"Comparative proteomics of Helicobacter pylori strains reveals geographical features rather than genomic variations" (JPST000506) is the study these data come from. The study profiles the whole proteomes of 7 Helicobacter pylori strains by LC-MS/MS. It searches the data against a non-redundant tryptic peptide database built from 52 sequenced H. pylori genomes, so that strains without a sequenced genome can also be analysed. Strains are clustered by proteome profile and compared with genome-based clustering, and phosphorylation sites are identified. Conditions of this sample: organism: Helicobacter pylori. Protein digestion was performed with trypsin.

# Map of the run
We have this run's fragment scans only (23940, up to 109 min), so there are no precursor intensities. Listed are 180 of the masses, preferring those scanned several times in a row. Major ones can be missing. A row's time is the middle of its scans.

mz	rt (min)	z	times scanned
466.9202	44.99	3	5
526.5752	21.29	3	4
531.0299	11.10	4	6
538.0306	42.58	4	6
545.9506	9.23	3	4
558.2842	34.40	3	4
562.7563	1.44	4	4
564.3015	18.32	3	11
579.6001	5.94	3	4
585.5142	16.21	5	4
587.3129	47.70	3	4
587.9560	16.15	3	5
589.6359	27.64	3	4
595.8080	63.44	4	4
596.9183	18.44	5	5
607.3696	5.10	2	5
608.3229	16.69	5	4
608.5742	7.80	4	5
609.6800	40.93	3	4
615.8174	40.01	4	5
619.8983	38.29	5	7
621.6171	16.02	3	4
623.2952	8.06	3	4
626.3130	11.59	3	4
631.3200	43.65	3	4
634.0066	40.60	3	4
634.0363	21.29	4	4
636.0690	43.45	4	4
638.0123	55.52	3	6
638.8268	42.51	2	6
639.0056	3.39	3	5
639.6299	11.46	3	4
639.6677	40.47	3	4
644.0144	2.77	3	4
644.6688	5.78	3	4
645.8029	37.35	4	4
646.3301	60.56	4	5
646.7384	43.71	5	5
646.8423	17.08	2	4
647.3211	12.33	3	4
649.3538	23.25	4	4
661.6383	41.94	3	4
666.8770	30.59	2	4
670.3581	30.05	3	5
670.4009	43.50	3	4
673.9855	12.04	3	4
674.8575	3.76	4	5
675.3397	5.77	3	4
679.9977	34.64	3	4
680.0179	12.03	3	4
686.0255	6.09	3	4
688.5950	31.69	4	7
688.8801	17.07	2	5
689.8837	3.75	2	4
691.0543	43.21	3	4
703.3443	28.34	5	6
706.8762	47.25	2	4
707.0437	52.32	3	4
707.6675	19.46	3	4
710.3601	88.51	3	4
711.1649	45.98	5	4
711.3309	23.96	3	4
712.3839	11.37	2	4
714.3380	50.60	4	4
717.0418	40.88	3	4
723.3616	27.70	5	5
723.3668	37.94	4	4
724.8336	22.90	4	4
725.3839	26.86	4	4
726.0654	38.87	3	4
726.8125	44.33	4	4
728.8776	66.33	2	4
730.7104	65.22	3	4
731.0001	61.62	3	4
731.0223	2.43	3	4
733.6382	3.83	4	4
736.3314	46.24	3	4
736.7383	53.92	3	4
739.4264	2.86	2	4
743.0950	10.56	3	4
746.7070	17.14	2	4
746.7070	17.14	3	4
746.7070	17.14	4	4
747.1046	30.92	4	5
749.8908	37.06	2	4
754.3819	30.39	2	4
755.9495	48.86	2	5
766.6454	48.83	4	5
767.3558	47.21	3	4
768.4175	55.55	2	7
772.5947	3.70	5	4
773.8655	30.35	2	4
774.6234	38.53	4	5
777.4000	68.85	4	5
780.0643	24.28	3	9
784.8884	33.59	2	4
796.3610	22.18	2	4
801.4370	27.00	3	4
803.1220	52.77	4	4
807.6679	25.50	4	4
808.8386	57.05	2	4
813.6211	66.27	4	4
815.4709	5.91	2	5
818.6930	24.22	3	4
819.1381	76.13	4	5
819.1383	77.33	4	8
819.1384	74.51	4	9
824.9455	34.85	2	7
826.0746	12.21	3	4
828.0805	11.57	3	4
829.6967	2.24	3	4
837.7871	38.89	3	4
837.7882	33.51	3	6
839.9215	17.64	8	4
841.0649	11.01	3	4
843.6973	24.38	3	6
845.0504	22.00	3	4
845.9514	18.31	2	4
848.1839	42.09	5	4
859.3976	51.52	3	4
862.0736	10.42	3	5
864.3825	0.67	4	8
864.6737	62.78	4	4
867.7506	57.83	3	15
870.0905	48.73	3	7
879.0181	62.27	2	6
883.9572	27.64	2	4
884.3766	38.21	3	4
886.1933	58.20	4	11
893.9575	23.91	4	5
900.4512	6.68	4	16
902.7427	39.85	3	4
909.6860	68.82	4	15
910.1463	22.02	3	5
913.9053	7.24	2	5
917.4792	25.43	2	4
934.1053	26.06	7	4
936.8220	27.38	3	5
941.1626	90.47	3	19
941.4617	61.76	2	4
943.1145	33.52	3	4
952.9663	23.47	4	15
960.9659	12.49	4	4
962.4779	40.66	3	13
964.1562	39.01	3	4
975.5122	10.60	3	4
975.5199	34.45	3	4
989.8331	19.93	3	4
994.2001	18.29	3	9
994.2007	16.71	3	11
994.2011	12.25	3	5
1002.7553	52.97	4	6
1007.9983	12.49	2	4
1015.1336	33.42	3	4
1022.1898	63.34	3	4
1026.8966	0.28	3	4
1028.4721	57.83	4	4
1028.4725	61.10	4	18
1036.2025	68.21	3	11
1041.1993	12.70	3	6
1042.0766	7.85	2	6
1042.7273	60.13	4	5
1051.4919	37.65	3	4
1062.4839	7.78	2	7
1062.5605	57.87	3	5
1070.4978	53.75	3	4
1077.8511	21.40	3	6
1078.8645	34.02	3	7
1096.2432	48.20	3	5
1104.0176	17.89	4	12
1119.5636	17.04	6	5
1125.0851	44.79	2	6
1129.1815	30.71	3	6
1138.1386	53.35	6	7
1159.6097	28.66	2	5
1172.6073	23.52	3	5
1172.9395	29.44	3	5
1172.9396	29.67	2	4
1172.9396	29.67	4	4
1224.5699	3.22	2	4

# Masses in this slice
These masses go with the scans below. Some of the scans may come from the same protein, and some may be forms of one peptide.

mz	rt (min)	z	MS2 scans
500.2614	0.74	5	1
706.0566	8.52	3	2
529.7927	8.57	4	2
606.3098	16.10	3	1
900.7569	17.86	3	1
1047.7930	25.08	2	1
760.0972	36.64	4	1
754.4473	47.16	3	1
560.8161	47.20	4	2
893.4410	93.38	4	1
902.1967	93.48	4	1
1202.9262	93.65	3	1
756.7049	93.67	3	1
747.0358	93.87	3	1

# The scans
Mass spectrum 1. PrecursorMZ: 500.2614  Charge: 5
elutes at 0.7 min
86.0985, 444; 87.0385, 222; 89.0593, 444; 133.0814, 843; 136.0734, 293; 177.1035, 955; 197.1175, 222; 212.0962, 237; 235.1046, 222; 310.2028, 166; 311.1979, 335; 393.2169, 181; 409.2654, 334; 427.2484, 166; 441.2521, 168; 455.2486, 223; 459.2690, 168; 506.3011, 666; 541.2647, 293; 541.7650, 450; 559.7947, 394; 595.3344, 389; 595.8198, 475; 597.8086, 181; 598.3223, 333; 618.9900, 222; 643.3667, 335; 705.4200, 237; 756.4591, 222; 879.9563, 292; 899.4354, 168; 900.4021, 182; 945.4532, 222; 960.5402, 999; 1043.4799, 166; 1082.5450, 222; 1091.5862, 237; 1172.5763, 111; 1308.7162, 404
Peptide call: VPVIYEENHLLPM(+15.99)GFVHLAFR - 90%
Fragment matches: 393.22 (y3); 197.12 (y3++); 506.30 (y4); 643.37 (y5); 595.82 (y10++); 541.26 (b9++); 597.81 (b10++); 86.10 (immonium L/I); 136.07 (immonium Y)

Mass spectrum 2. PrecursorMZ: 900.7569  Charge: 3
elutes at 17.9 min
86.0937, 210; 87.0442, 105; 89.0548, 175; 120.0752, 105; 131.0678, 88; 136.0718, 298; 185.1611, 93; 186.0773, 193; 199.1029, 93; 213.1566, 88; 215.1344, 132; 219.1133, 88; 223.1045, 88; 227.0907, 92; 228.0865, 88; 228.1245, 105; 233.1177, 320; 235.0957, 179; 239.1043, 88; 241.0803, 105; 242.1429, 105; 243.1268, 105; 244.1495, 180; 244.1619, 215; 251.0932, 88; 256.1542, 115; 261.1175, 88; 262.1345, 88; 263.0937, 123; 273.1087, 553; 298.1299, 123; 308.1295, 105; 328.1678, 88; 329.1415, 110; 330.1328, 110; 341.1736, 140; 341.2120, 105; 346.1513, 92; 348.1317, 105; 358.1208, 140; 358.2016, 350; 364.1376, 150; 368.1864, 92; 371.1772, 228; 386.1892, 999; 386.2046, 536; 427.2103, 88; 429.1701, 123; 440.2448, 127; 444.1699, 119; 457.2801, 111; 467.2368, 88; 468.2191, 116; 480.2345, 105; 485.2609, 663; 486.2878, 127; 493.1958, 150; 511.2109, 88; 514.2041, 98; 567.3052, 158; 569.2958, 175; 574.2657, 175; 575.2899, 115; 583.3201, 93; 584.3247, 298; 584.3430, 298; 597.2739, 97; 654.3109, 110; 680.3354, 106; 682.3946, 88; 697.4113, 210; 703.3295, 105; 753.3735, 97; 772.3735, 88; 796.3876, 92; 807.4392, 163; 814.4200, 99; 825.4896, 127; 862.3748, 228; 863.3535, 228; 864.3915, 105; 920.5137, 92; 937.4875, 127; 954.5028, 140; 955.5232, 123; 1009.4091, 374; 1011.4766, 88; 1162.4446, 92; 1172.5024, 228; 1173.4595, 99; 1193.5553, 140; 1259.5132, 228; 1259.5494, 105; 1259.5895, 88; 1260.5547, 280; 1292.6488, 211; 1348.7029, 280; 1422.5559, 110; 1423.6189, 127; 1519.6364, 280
Peptide call: (+57.02)-TNLVVLQELNPYSYFC(+57.02)QSENPK - 40% or other - 60%
Fragment matches: 244.16 (y2); 358.20 (y3); 862.37 (y7); 1172.50 (y9); 1259.55 (y10); 1519.64 (y12); 772.37 (y19+++); 386.20 (b3); 584.34 (b5); 697.41 (b6); 825.49 (b7); 368.19 (b3-H2O); 567.31 (b5-NH3); 937.49 (b8-NH3); 86.09 (immonium L/I)

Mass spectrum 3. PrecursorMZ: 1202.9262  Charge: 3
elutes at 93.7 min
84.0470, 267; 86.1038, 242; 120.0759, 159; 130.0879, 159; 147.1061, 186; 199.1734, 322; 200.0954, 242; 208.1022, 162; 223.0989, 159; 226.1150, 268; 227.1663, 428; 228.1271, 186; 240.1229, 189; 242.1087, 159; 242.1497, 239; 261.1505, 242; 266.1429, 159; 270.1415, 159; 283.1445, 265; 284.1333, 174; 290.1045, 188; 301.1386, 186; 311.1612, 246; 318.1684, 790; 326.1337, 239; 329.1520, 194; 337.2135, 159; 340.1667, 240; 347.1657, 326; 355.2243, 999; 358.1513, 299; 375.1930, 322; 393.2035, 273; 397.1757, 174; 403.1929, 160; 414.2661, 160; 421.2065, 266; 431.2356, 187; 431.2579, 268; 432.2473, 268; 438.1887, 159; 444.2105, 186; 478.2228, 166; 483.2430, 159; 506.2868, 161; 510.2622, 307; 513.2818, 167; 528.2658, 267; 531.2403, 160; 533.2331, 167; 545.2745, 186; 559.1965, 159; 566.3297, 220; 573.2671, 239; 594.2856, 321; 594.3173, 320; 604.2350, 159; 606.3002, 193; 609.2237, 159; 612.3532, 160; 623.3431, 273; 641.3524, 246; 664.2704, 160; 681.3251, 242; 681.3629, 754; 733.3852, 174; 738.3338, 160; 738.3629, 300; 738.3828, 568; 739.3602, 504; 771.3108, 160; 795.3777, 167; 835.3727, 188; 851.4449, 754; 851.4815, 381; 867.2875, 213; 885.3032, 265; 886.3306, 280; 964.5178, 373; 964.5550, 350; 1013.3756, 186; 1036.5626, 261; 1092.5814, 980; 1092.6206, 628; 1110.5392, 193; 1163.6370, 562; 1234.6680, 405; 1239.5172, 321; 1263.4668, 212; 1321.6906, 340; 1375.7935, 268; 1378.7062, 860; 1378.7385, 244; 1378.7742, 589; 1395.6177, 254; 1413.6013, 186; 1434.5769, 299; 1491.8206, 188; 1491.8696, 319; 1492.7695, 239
Peptide call: LIQPNNGGGGSNESSGFGLGSAILGSAAGAILGSYIGNK via the M+1 peak - 40% or LIQPNNGGGGSN(+0.98)ESSGFGLGSAILGSAAGAILGSYIGNK - 30% or LIQPNN(+0.98)GGGGSNESSGFGLGSAILGSAAGAILGSYIGNK - 15% or other - 15%
Fragment matches (first sequence): 261.15 (y2); 431.26 (y4); 594.32 (y5); 681.36 (y6); 738.38 (y7); 964.56 (y9); 1092.62 (y11); 1163.64 (y12); 1234.67 (y13); 1321.69 (y14); 1378.74 (y15); 1491.82 (y16); 566.33 (b5); 851.44 (b9); 130.09 (y1-NH3); 1395.62 (b15-NH3); 242.15 (internal GAI); 421.21 (internal LGSY)

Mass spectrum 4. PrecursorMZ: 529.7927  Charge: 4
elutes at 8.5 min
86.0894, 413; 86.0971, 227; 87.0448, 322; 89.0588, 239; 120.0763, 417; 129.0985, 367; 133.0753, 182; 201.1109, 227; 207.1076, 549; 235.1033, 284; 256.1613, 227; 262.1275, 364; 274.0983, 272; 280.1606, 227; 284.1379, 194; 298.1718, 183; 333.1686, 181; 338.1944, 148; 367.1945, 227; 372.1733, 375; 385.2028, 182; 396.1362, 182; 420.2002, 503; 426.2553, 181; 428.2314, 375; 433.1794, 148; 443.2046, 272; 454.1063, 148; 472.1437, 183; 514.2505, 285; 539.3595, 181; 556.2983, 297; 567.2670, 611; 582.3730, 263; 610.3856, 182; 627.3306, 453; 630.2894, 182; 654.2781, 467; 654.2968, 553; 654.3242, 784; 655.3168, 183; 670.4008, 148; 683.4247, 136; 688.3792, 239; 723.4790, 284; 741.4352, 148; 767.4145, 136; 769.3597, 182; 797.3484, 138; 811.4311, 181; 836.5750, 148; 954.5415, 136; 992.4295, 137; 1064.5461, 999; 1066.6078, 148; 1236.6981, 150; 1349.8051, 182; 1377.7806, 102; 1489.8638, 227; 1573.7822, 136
Peptide call: AALEEILALKPSLLSFSADK - 60% or AALEEILALKPSLISFSADK - 30%
Fragment matches (first sequence): 333.17 (y3); 420.20 (y4); 567.27 (y5); 284.14 (y5++); 654.30 (y6); 1064.55 (y10); 1489.86 (y14); 256.16 (b3); 385.20 (b4); 514.25 (b5); 627.33 (b6); 811.43 (b8); 1236.70 (b12); 1349.81 (b13); 367.19 (b4-H2O); 274.10 (internal SAD); 280.16 (internal PSL-H2O); 298.17 (internal PSL); 372.17 (internal LEE); 443.20 (internal ALEE); 86.10 (immonium L/I); 120.08 (immonium F)

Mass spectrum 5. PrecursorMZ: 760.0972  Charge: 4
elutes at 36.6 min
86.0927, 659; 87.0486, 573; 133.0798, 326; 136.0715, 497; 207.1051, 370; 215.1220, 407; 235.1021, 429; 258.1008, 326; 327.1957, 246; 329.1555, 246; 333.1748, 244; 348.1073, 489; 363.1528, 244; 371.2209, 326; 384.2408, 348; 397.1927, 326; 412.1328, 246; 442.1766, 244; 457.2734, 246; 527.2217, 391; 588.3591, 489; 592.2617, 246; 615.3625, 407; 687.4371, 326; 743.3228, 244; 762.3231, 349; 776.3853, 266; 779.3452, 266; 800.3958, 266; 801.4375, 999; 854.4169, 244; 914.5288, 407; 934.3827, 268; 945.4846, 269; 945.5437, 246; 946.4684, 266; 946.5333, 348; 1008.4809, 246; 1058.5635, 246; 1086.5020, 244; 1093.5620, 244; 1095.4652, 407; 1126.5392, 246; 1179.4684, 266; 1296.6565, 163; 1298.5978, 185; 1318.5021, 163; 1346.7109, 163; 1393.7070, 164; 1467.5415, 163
Peptide call: M(+15.99)KDENQNPLTNHTAGSVYC(+57.02)FVLGNGVR - 60% or other - 40%
Fragment matches: 615.36 (y6); 800.40 (y15++); 762.32 (b6); 1086.50 (b9)

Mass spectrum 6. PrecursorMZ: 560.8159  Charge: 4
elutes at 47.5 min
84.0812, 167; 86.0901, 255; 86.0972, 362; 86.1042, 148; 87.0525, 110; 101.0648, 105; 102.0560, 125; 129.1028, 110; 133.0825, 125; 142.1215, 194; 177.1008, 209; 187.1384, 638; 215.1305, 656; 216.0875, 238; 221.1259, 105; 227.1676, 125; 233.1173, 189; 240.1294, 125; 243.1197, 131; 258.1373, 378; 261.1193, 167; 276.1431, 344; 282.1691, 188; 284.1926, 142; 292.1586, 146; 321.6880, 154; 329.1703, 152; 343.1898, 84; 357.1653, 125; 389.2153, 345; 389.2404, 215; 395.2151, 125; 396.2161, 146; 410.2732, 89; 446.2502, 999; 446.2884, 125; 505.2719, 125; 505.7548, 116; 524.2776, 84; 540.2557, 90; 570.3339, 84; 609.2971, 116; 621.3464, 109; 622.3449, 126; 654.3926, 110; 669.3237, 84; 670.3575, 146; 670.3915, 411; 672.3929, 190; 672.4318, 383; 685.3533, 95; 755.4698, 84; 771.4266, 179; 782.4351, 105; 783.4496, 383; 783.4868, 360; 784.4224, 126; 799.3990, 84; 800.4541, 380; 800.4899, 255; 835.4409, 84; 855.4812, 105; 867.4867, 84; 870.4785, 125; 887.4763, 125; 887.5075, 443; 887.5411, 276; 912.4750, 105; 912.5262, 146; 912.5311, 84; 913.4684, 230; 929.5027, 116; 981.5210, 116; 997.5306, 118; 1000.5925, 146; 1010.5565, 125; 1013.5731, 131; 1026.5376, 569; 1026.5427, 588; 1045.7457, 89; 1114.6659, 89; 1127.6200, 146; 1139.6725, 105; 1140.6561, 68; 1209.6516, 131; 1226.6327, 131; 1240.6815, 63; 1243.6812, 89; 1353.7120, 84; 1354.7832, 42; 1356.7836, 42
Peptide call: ITPYKPAILENLSQLLGLEK - 99%
Fragment matches: 389.24 (y3); 446.25 (y4); 672.43 (y6); 800.49 (y7); 887.51 (y8); 1000.59 (y9); 1114.67 (y10); 1243.68 (y11); 622.34 (y11++); 1356.78 (y12); 1013.57 (y18++); 771.43 (b7); 1240.68 (b11); 129.10 (y1-H2O); 783.45 (y7-NH3); 870.48 (y8-NH3); 1226.63 (y11-NH3); 867.49 (b8-NH3); 284.19 (a3); 84.08 (immonium K-NH3); 86.10 (immonium L/I); 102.06 (immonium E)

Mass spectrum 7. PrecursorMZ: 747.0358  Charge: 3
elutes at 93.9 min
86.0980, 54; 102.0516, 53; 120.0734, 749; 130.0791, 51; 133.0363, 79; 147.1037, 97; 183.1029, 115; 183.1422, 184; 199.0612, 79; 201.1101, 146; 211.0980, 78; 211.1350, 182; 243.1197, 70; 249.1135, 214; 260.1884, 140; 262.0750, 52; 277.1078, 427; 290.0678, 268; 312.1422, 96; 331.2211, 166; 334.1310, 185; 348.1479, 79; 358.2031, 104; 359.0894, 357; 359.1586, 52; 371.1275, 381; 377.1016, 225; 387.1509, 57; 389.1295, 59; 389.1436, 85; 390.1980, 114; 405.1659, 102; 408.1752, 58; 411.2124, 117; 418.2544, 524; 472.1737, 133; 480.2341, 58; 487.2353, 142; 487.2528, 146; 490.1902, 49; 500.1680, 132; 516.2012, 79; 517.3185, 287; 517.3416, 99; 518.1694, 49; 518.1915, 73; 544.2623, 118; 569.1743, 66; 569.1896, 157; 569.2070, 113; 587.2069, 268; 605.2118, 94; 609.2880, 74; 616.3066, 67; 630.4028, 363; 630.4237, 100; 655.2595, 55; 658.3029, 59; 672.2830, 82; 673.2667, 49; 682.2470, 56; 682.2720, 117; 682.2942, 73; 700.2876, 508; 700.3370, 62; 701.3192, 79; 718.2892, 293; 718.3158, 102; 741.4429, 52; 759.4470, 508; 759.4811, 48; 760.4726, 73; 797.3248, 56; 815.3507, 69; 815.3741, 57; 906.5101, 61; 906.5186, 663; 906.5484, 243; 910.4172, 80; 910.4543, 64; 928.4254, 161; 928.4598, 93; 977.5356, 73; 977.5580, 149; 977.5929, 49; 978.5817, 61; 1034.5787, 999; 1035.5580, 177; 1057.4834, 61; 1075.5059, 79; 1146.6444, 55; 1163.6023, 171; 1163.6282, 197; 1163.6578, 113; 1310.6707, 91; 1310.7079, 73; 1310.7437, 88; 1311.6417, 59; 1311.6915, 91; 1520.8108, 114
Peptide call: EVC(+57.02)ESLPLFEGAFELVSALK via the M+1 peak - 85% or EVC(+57.02)ESLPLFEGAFDLISALK via the M+1 peak - 10%
Fragment matches (first sequence): 517.34 (y5); 630.42 (y6); 759.45 (y7); 906.52 (y8); 977.56 (y9); 1034.58 (y10); 1163.63 (y11); 1310.71 (y12); 1520.81 (y14); 389.14 (b3); 518.19 (b4); 605.21 (b5); 718.32 (b6); 815.35 (b7); 928.46 (b8); 1075.51 (b9); 741.44 (y7-H2O); 500.17 (b4-H2O); 587.21 (b5-H2O); 700.29 (b6-H2O); 910.42 (b8-H2O); 1057.48 (b9-H2O); 490.19 (a4); 390.20 (internal LFE); 487.25 (internal PLFE); 86.10 (immonium L/I)

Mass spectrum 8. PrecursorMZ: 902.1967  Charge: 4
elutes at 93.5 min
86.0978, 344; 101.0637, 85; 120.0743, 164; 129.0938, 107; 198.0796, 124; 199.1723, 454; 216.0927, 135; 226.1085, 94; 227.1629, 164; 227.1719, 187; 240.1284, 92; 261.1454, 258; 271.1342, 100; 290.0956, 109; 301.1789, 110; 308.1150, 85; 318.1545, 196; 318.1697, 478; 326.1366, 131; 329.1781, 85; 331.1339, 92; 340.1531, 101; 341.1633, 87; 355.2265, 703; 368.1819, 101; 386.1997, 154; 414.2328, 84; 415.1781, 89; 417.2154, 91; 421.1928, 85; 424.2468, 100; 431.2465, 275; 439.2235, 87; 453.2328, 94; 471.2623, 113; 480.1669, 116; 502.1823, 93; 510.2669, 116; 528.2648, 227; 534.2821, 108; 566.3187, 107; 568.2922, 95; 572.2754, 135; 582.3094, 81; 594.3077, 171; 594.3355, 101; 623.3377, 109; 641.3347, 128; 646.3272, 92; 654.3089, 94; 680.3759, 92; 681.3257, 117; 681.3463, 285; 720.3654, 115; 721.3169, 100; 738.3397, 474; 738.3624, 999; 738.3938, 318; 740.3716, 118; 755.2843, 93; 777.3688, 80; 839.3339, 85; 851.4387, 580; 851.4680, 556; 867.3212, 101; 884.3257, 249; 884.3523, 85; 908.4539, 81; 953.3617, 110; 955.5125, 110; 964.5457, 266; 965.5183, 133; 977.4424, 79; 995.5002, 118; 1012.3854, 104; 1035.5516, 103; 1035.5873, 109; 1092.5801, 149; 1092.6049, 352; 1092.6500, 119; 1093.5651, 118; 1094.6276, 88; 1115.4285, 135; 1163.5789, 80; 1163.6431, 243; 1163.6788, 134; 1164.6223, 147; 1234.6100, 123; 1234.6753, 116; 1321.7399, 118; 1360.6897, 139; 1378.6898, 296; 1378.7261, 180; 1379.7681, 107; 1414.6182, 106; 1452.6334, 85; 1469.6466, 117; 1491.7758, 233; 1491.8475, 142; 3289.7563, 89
Peptide call: LIQPNNGGGGSNESSGFGLGSAILGSAAGAILGSYIGNK - 90%
Fragment matches: 594.34 (y5); 681.35 (y6); 851.47 (y8); 964.55 (y9); 1035.59 (y10); 1092.60 (y11); 1163.64 (y12); 1234.68 (y13); 1378.73 (y15); 227.17 (b2); 566.32 (b5); 680.38 (b6); 851.44 (b9); 908.45 (b10); 995.50 (b11); 1469.65 (b16); 414.23 (y4-NH3); 720.37 (b7-NH3); 1452.63 (b16-NH3); 86.10 (immonium L/I)

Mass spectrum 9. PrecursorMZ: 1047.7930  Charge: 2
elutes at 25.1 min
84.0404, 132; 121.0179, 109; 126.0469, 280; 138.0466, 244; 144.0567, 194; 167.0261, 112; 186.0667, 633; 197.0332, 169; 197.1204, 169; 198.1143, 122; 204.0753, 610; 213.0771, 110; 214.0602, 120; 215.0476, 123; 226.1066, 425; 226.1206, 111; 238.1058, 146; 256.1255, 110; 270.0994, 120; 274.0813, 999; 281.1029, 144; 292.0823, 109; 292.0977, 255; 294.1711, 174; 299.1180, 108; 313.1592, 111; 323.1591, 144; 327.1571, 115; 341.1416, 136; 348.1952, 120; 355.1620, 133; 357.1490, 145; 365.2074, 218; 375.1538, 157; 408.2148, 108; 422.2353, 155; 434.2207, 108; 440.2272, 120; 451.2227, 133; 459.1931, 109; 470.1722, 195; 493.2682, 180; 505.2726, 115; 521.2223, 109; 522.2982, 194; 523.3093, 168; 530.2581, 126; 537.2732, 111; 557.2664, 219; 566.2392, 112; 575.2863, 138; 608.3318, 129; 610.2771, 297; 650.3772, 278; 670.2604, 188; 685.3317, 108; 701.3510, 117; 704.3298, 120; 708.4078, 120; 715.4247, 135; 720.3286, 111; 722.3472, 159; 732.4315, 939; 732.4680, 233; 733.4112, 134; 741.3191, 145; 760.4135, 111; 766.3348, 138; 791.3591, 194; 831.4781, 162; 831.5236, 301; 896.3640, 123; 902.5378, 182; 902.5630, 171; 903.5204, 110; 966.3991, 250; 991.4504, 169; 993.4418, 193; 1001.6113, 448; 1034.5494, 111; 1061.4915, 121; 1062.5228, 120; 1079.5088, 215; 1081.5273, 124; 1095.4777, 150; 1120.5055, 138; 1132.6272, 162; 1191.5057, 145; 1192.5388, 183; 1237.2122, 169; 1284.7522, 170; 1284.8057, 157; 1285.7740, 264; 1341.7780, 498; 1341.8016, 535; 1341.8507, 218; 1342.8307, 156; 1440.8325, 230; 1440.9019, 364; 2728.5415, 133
Peptide call: unknown

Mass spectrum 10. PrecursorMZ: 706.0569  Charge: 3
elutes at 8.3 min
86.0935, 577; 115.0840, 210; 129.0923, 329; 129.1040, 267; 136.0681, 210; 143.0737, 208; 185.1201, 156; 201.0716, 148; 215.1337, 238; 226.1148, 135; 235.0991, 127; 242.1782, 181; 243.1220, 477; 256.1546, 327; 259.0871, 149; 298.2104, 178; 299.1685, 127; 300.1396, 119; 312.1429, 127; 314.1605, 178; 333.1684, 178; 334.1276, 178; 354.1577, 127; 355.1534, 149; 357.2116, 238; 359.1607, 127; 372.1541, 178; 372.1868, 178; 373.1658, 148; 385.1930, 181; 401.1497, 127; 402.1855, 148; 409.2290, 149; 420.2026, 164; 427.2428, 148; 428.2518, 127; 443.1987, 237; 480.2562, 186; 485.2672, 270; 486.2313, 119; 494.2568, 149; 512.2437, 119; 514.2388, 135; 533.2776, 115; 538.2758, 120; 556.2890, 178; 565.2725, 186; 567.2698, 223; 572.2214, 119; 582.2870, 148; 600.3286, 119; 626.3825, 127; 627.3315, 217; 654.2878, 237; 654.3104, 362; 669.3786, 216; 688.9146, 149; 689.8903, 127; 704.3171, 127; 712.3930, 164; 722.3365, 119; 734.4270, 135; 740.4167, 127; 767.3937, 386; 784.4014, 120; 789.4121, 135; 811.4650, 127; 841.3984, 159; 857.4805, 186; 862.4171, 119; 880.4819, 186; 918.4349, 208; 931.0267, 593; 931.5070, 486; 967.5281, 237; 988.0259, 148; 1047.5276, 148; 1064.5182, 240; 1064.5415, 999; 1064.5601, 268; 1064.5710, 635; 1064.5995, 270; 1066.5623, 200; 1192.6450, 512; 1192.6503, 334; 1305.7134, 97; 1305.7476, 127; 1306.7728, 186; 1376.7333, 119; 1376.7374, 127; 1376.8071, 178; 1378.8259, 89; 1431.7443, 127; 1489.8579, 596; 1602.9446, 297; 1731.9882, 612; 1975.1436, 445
Peptide call: AALEEILALKPSLLSFSADK - 65% or AALEEILALKPSLISFSADK - 35%
Fragment matches (first sequence): 420.20 (y4); 567.27 (y5); 654.31 (y6); 767.39 (y7); 880.48 (y8); 967.53 (y9); 1064.56 (y10); 1192.65 (y11); 1305.75 (y12); 1489.86 (y14); 1602.94 (y15); 1731.99 (y16); 931.03 (y17++); 627.33 (b6); 740.42 (b7); 811.47 (b8); 1047.53 (y10-NH3); 857.48 (y16-H2O++); 298.21 (internal ILA); 86.09 (immonium L/I)

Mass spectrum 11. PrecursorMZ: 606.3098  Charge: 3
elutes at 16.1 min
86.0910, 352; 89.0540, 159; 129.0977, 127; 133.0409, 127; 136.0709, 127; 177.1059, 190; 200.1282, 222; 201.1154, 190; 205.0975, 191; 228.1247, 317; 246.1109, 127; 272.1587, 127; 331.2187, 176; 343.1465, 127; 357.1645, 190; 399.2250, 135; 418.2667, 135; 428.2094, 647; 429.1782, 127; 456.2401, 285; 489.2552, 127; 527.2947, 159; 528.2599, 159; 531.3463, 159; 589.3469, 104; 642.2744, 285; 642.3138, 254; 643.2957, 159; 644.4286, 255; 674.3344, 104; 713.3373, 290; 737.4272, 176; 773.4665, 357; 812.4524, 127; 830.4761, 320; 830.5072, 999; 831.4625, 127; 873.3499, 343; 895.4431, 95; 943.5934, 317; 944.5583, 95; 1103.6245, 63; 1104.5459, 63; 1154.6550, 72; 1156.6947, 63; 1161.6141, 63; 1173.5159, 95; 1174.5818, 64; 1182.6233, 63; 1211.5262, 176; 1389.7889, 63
Peptide call: AVEEVDAC(+57.02)LGEILSLAK - 99%
Fragment matches: 418.27 (y4); 531.35 (y5); 644.43 (y6); 773.47 (y7); 830.51 (y8); 943.59 (y9); 1103.62 (y10); 528.26 (b5); 643.30 (b6); 1173.52 (b11); 272.16 (a3)

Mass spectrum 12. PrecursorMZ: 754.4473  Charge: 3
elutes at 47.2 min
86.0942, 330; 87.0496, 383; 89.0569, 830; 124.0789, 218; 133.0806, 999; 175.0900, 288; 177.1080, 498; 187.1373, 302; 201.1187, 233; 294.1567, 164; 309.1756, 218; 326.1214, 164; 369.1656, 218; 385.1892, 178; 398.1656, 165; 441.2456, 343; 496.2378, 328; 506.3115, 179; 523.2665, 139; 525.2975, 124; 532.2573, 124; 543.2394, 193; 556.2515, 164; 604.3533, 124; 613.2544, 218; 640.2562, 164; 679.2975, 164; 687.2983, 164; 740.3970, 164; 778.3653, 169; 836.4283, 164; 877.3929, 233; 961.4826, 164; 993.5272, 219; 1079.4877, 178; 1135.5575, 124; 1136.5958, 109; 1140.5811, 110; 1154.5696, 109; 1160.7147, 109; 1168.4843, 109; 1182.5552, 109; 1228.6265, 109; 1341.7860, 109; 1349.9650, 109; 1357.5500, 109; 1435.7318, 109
Peptide call: unidentified

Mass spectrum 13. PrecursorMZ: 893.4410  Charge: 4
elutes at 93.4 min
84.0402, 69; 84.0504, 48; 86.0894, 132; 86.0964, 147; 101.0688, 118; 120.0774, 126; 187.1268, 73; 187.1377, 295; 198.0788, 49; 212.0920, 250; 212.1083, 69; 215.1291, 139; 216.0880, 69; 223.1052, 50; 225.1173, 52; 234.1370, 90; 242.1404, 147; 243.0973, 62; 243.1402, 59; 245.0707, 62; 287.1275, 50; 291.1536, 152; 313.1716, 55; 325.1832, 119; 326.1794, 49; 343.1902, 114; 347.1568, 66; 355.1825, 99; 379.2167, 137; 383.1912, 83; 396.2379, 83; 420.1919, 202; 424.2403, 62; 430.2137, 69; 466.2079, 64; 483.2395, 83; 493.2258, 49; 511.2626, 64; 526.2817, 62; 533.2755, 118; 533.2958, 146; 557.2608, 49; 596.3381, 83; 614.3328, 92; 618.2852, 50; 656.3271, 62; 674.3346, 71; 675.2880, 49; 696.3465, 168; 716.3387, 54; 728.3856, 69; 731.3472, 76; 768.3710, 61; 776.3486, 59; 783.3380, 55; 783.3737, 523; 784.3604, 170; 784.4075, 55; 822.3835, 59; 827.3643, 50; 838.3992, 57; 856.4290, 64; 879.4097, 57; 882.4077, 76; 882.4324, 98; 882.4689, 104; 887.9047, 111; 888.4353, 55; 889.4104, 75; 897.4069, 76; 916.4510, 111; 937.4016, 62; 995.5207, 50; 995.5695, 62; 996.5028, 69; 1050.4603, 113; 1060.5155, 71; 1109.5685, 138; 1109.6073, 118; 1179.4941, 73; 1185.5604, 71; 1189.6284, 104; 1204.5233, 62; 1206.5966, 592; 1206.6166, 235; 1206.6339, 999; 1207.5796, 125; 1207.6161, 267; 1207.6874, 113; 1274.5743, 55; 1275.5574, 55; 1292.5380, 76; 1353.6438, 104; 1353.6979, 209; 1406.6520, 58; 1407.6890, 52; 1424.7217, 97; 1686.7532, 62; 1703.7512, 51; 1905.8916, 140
Peptide call: TLQSALNQGDFKDESSAILQAFPNLVSYIEGSK - 90%
Fragment matches: 533.30 (y5); 696.35 (y6); 783.37 (y7); 882.43 (y8); 995.52 (y9); 1109.57 (y10); 1206.63 (y11); 1353.70 (y12); 1424.72 (y13); 343.19 (b3); 614.33 (b6); 728.39 (b7); 856.43 (b8); 1905.89 (b18); 383.19 (y7-H2O++); 1407.69 (y13-NH3); 768.37 (y14-NH3++); 325.18 (b3-H2O); 596.34 (b6-H2O); 1703.75 (b16-H2O); 887.90 (b17-H2O++); 493.23 (internal SYIE); 86.10 (immonium L/I); 101.07 (immonium Q); 120.08 (immonium F)

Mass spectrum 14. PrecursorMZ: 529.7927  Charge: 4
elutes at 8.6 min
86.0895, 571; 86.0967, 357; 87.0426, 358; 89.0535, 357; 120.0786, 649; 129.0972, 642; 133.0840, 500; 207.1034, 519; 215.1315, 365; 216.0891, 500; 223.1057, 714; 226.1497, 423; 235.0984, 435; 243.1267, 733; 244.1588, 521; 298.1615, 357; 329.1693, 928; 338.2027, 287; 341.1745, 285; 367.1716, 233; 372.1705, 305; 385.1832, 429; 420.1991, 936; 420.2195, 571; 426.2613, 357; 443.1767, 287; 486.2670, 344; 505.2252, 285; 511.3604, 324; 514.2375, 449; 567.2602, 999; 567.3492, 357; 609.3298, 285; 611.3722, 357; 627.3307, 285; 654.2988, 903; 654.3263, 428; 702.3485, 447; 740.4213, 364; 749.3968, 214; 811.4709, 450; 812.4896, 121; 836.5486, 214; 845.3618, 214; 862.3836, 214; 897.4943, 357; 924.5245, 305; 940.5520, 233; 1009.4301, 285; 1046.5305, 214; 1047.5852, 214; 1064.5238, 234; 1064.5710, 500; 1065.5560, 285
Peptide call: AALEEILALKPSLLSFSADK - 60% or AALEEILALKPSLISFSADK - 30%
Fragment matches (first sequence): 654.30 (y6); 1064.57 (y10); 627.33 (b6); 740.42 (b7); 811.47 (b8); 924.52 (b9); 749.40 (y7-H2O); 609.33 (b6-H2O); 86.10 (immonium L/I); 120.08 (immonium F)

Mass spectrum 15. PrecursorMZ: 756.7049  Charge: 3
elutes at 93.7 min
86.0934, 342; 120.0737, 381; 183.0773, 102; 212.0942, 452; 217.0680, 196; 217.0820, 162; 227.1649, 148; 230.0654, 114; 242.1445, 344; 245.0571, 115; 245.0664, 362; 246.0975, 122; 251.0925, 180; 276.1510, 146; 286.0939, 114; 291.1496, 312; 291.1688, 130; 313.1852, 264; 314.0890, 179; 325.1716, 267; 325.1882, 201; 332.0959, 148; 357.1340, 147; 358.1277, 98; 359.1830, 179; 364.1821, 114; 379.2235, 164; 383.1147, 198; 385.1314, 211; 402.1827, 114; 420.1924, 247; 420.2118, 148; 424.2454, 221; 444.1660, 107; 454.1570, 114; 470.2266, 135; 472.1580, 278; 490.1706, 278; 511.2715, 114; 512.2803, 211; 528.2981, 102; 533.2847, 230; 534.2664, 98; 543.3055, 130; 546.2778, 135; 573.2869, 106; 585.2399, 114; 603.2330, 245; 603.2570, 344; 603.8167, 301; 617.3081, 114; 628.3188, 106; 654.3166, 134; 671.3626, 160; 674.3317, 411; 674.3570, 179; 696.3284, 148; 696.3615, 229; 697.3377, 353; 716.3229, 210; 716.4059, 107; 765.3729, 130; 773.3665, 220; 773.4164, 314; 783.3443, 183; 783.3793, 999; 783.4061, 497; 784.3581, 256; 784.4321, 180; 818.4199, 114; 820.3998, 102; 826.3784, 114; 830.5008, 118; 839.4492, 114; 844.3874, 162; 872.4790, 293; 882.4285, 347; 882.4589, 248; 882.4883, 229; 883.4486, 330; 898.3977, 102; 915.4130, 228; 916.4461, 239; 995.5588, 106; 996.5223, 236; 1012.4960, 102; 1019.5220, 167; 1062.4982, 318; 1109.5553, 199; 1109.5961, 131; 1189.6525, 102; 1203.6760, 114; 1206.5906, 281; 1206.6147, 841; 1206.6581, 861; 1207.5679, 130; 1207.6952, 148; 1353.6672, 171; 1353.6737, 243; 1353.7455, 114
Relative to scan 13, this peptide measures about 1302.64 Da lighter. Recurring here: scan 13's y5, y6, y7 and y11. Shifted by that mass: that scan's b18 to 603.26 (b6 here).
Peptide call: DESSAILQAFPNLVSYIEGSK - 99%
Fragment matches: 291.17 (y3); 420.21 (y4); 533.28 (y5); 696.36 (y6); 783.38 (y7); 882.46 (y8); 995.56 (y9); 1109.60 (y10); 1206.66 (y11); 603.82 (y11++); 490.17 (b5); 603.26 (b6); 1062.50 (b10); 765.37 (y7-H2O); 472.16 (b5-H2O); 585.24 (b6-H2O); 826.38 (b8-H2O); 898.40 (b9-NH3); 217.08 (a2); 313.19 (internal LQA); 325.19 (internal PNL); 674.36 (internal PNLVSY)

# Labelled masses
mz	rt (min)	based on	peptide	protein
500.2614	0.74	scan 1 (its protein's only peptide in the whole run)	VPVIYEENHLLPM(+15.99)GFVHLAFR	a variant or close relative of Insulinase family protein (A0AAE7TSN3) (rests on one peptide)
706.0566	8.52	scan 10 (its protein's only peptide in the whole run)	AALEEILALKPSLLSFSADK (I or L uncertain)	selA (rests on one peptide)
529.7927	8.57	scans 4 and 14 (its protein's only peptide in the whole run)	AALEEILALKPSLLSFSADK (I or L uncertain)	selA (rests on one peptide)
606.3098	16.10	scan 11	AVEEVDAC(+57.02)LGEILSLAK	a variant or close relative of gpmI
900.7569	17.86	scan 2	(+57.02)-TNLVVLQELNPYSYFC(+57.02)QSENPK (only a guess)	N-carbamoylputrescine amidase (A0A0L0PBC8), if the peptide is right
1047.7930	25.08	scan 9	unlabelled	-
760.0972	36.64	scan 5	M(+15.99)KDENQNPLTNHTAGSVYC(+57.02)FVLGNGVR (uncertain)	gpmI, if the peptide is right
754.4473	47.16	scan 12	unlabelled	-
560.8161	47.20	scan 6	ITPYKPAILENLSQLLGLEK	ispDF
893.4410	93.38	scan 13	TLQSALNQGDFKDESSAILQAFPNLVSYIEGSK	ispDF
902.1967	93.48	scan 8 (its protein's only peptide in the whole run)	LIQPNNGGGGSNESSGFGLGSAILGSAAGAILGSYIGNK	a variant or close relative of HP_0232 (rests on one peptide)
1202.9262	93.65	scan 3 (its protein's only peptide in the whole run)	LIQPNNGGGGSNESSGFGLGSAILGSAAGAILGSYIGNK via the M+1 peak (modification uncertain)	a variant or close relative of HP_0232 (rests on one peptide)
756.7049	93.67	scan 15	DESSAILQAFPNLVSYIEGSK	ispDF
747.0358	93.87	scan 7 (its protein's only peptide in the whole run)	EVC(+57.02)ESLPLFEGAFELVSALK via the M+1 peak	Phosphoserine phosphatase (A0ABD4B4J6) (rests on one peptide)

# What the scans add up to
- Scans 6, 13 and 15: 3 peptides of Bifunctional enzyme IspD/IspF (ispDF, A0A7K1NYU4). These scans cover residues 191-223 and 351-370 of its 406 residues.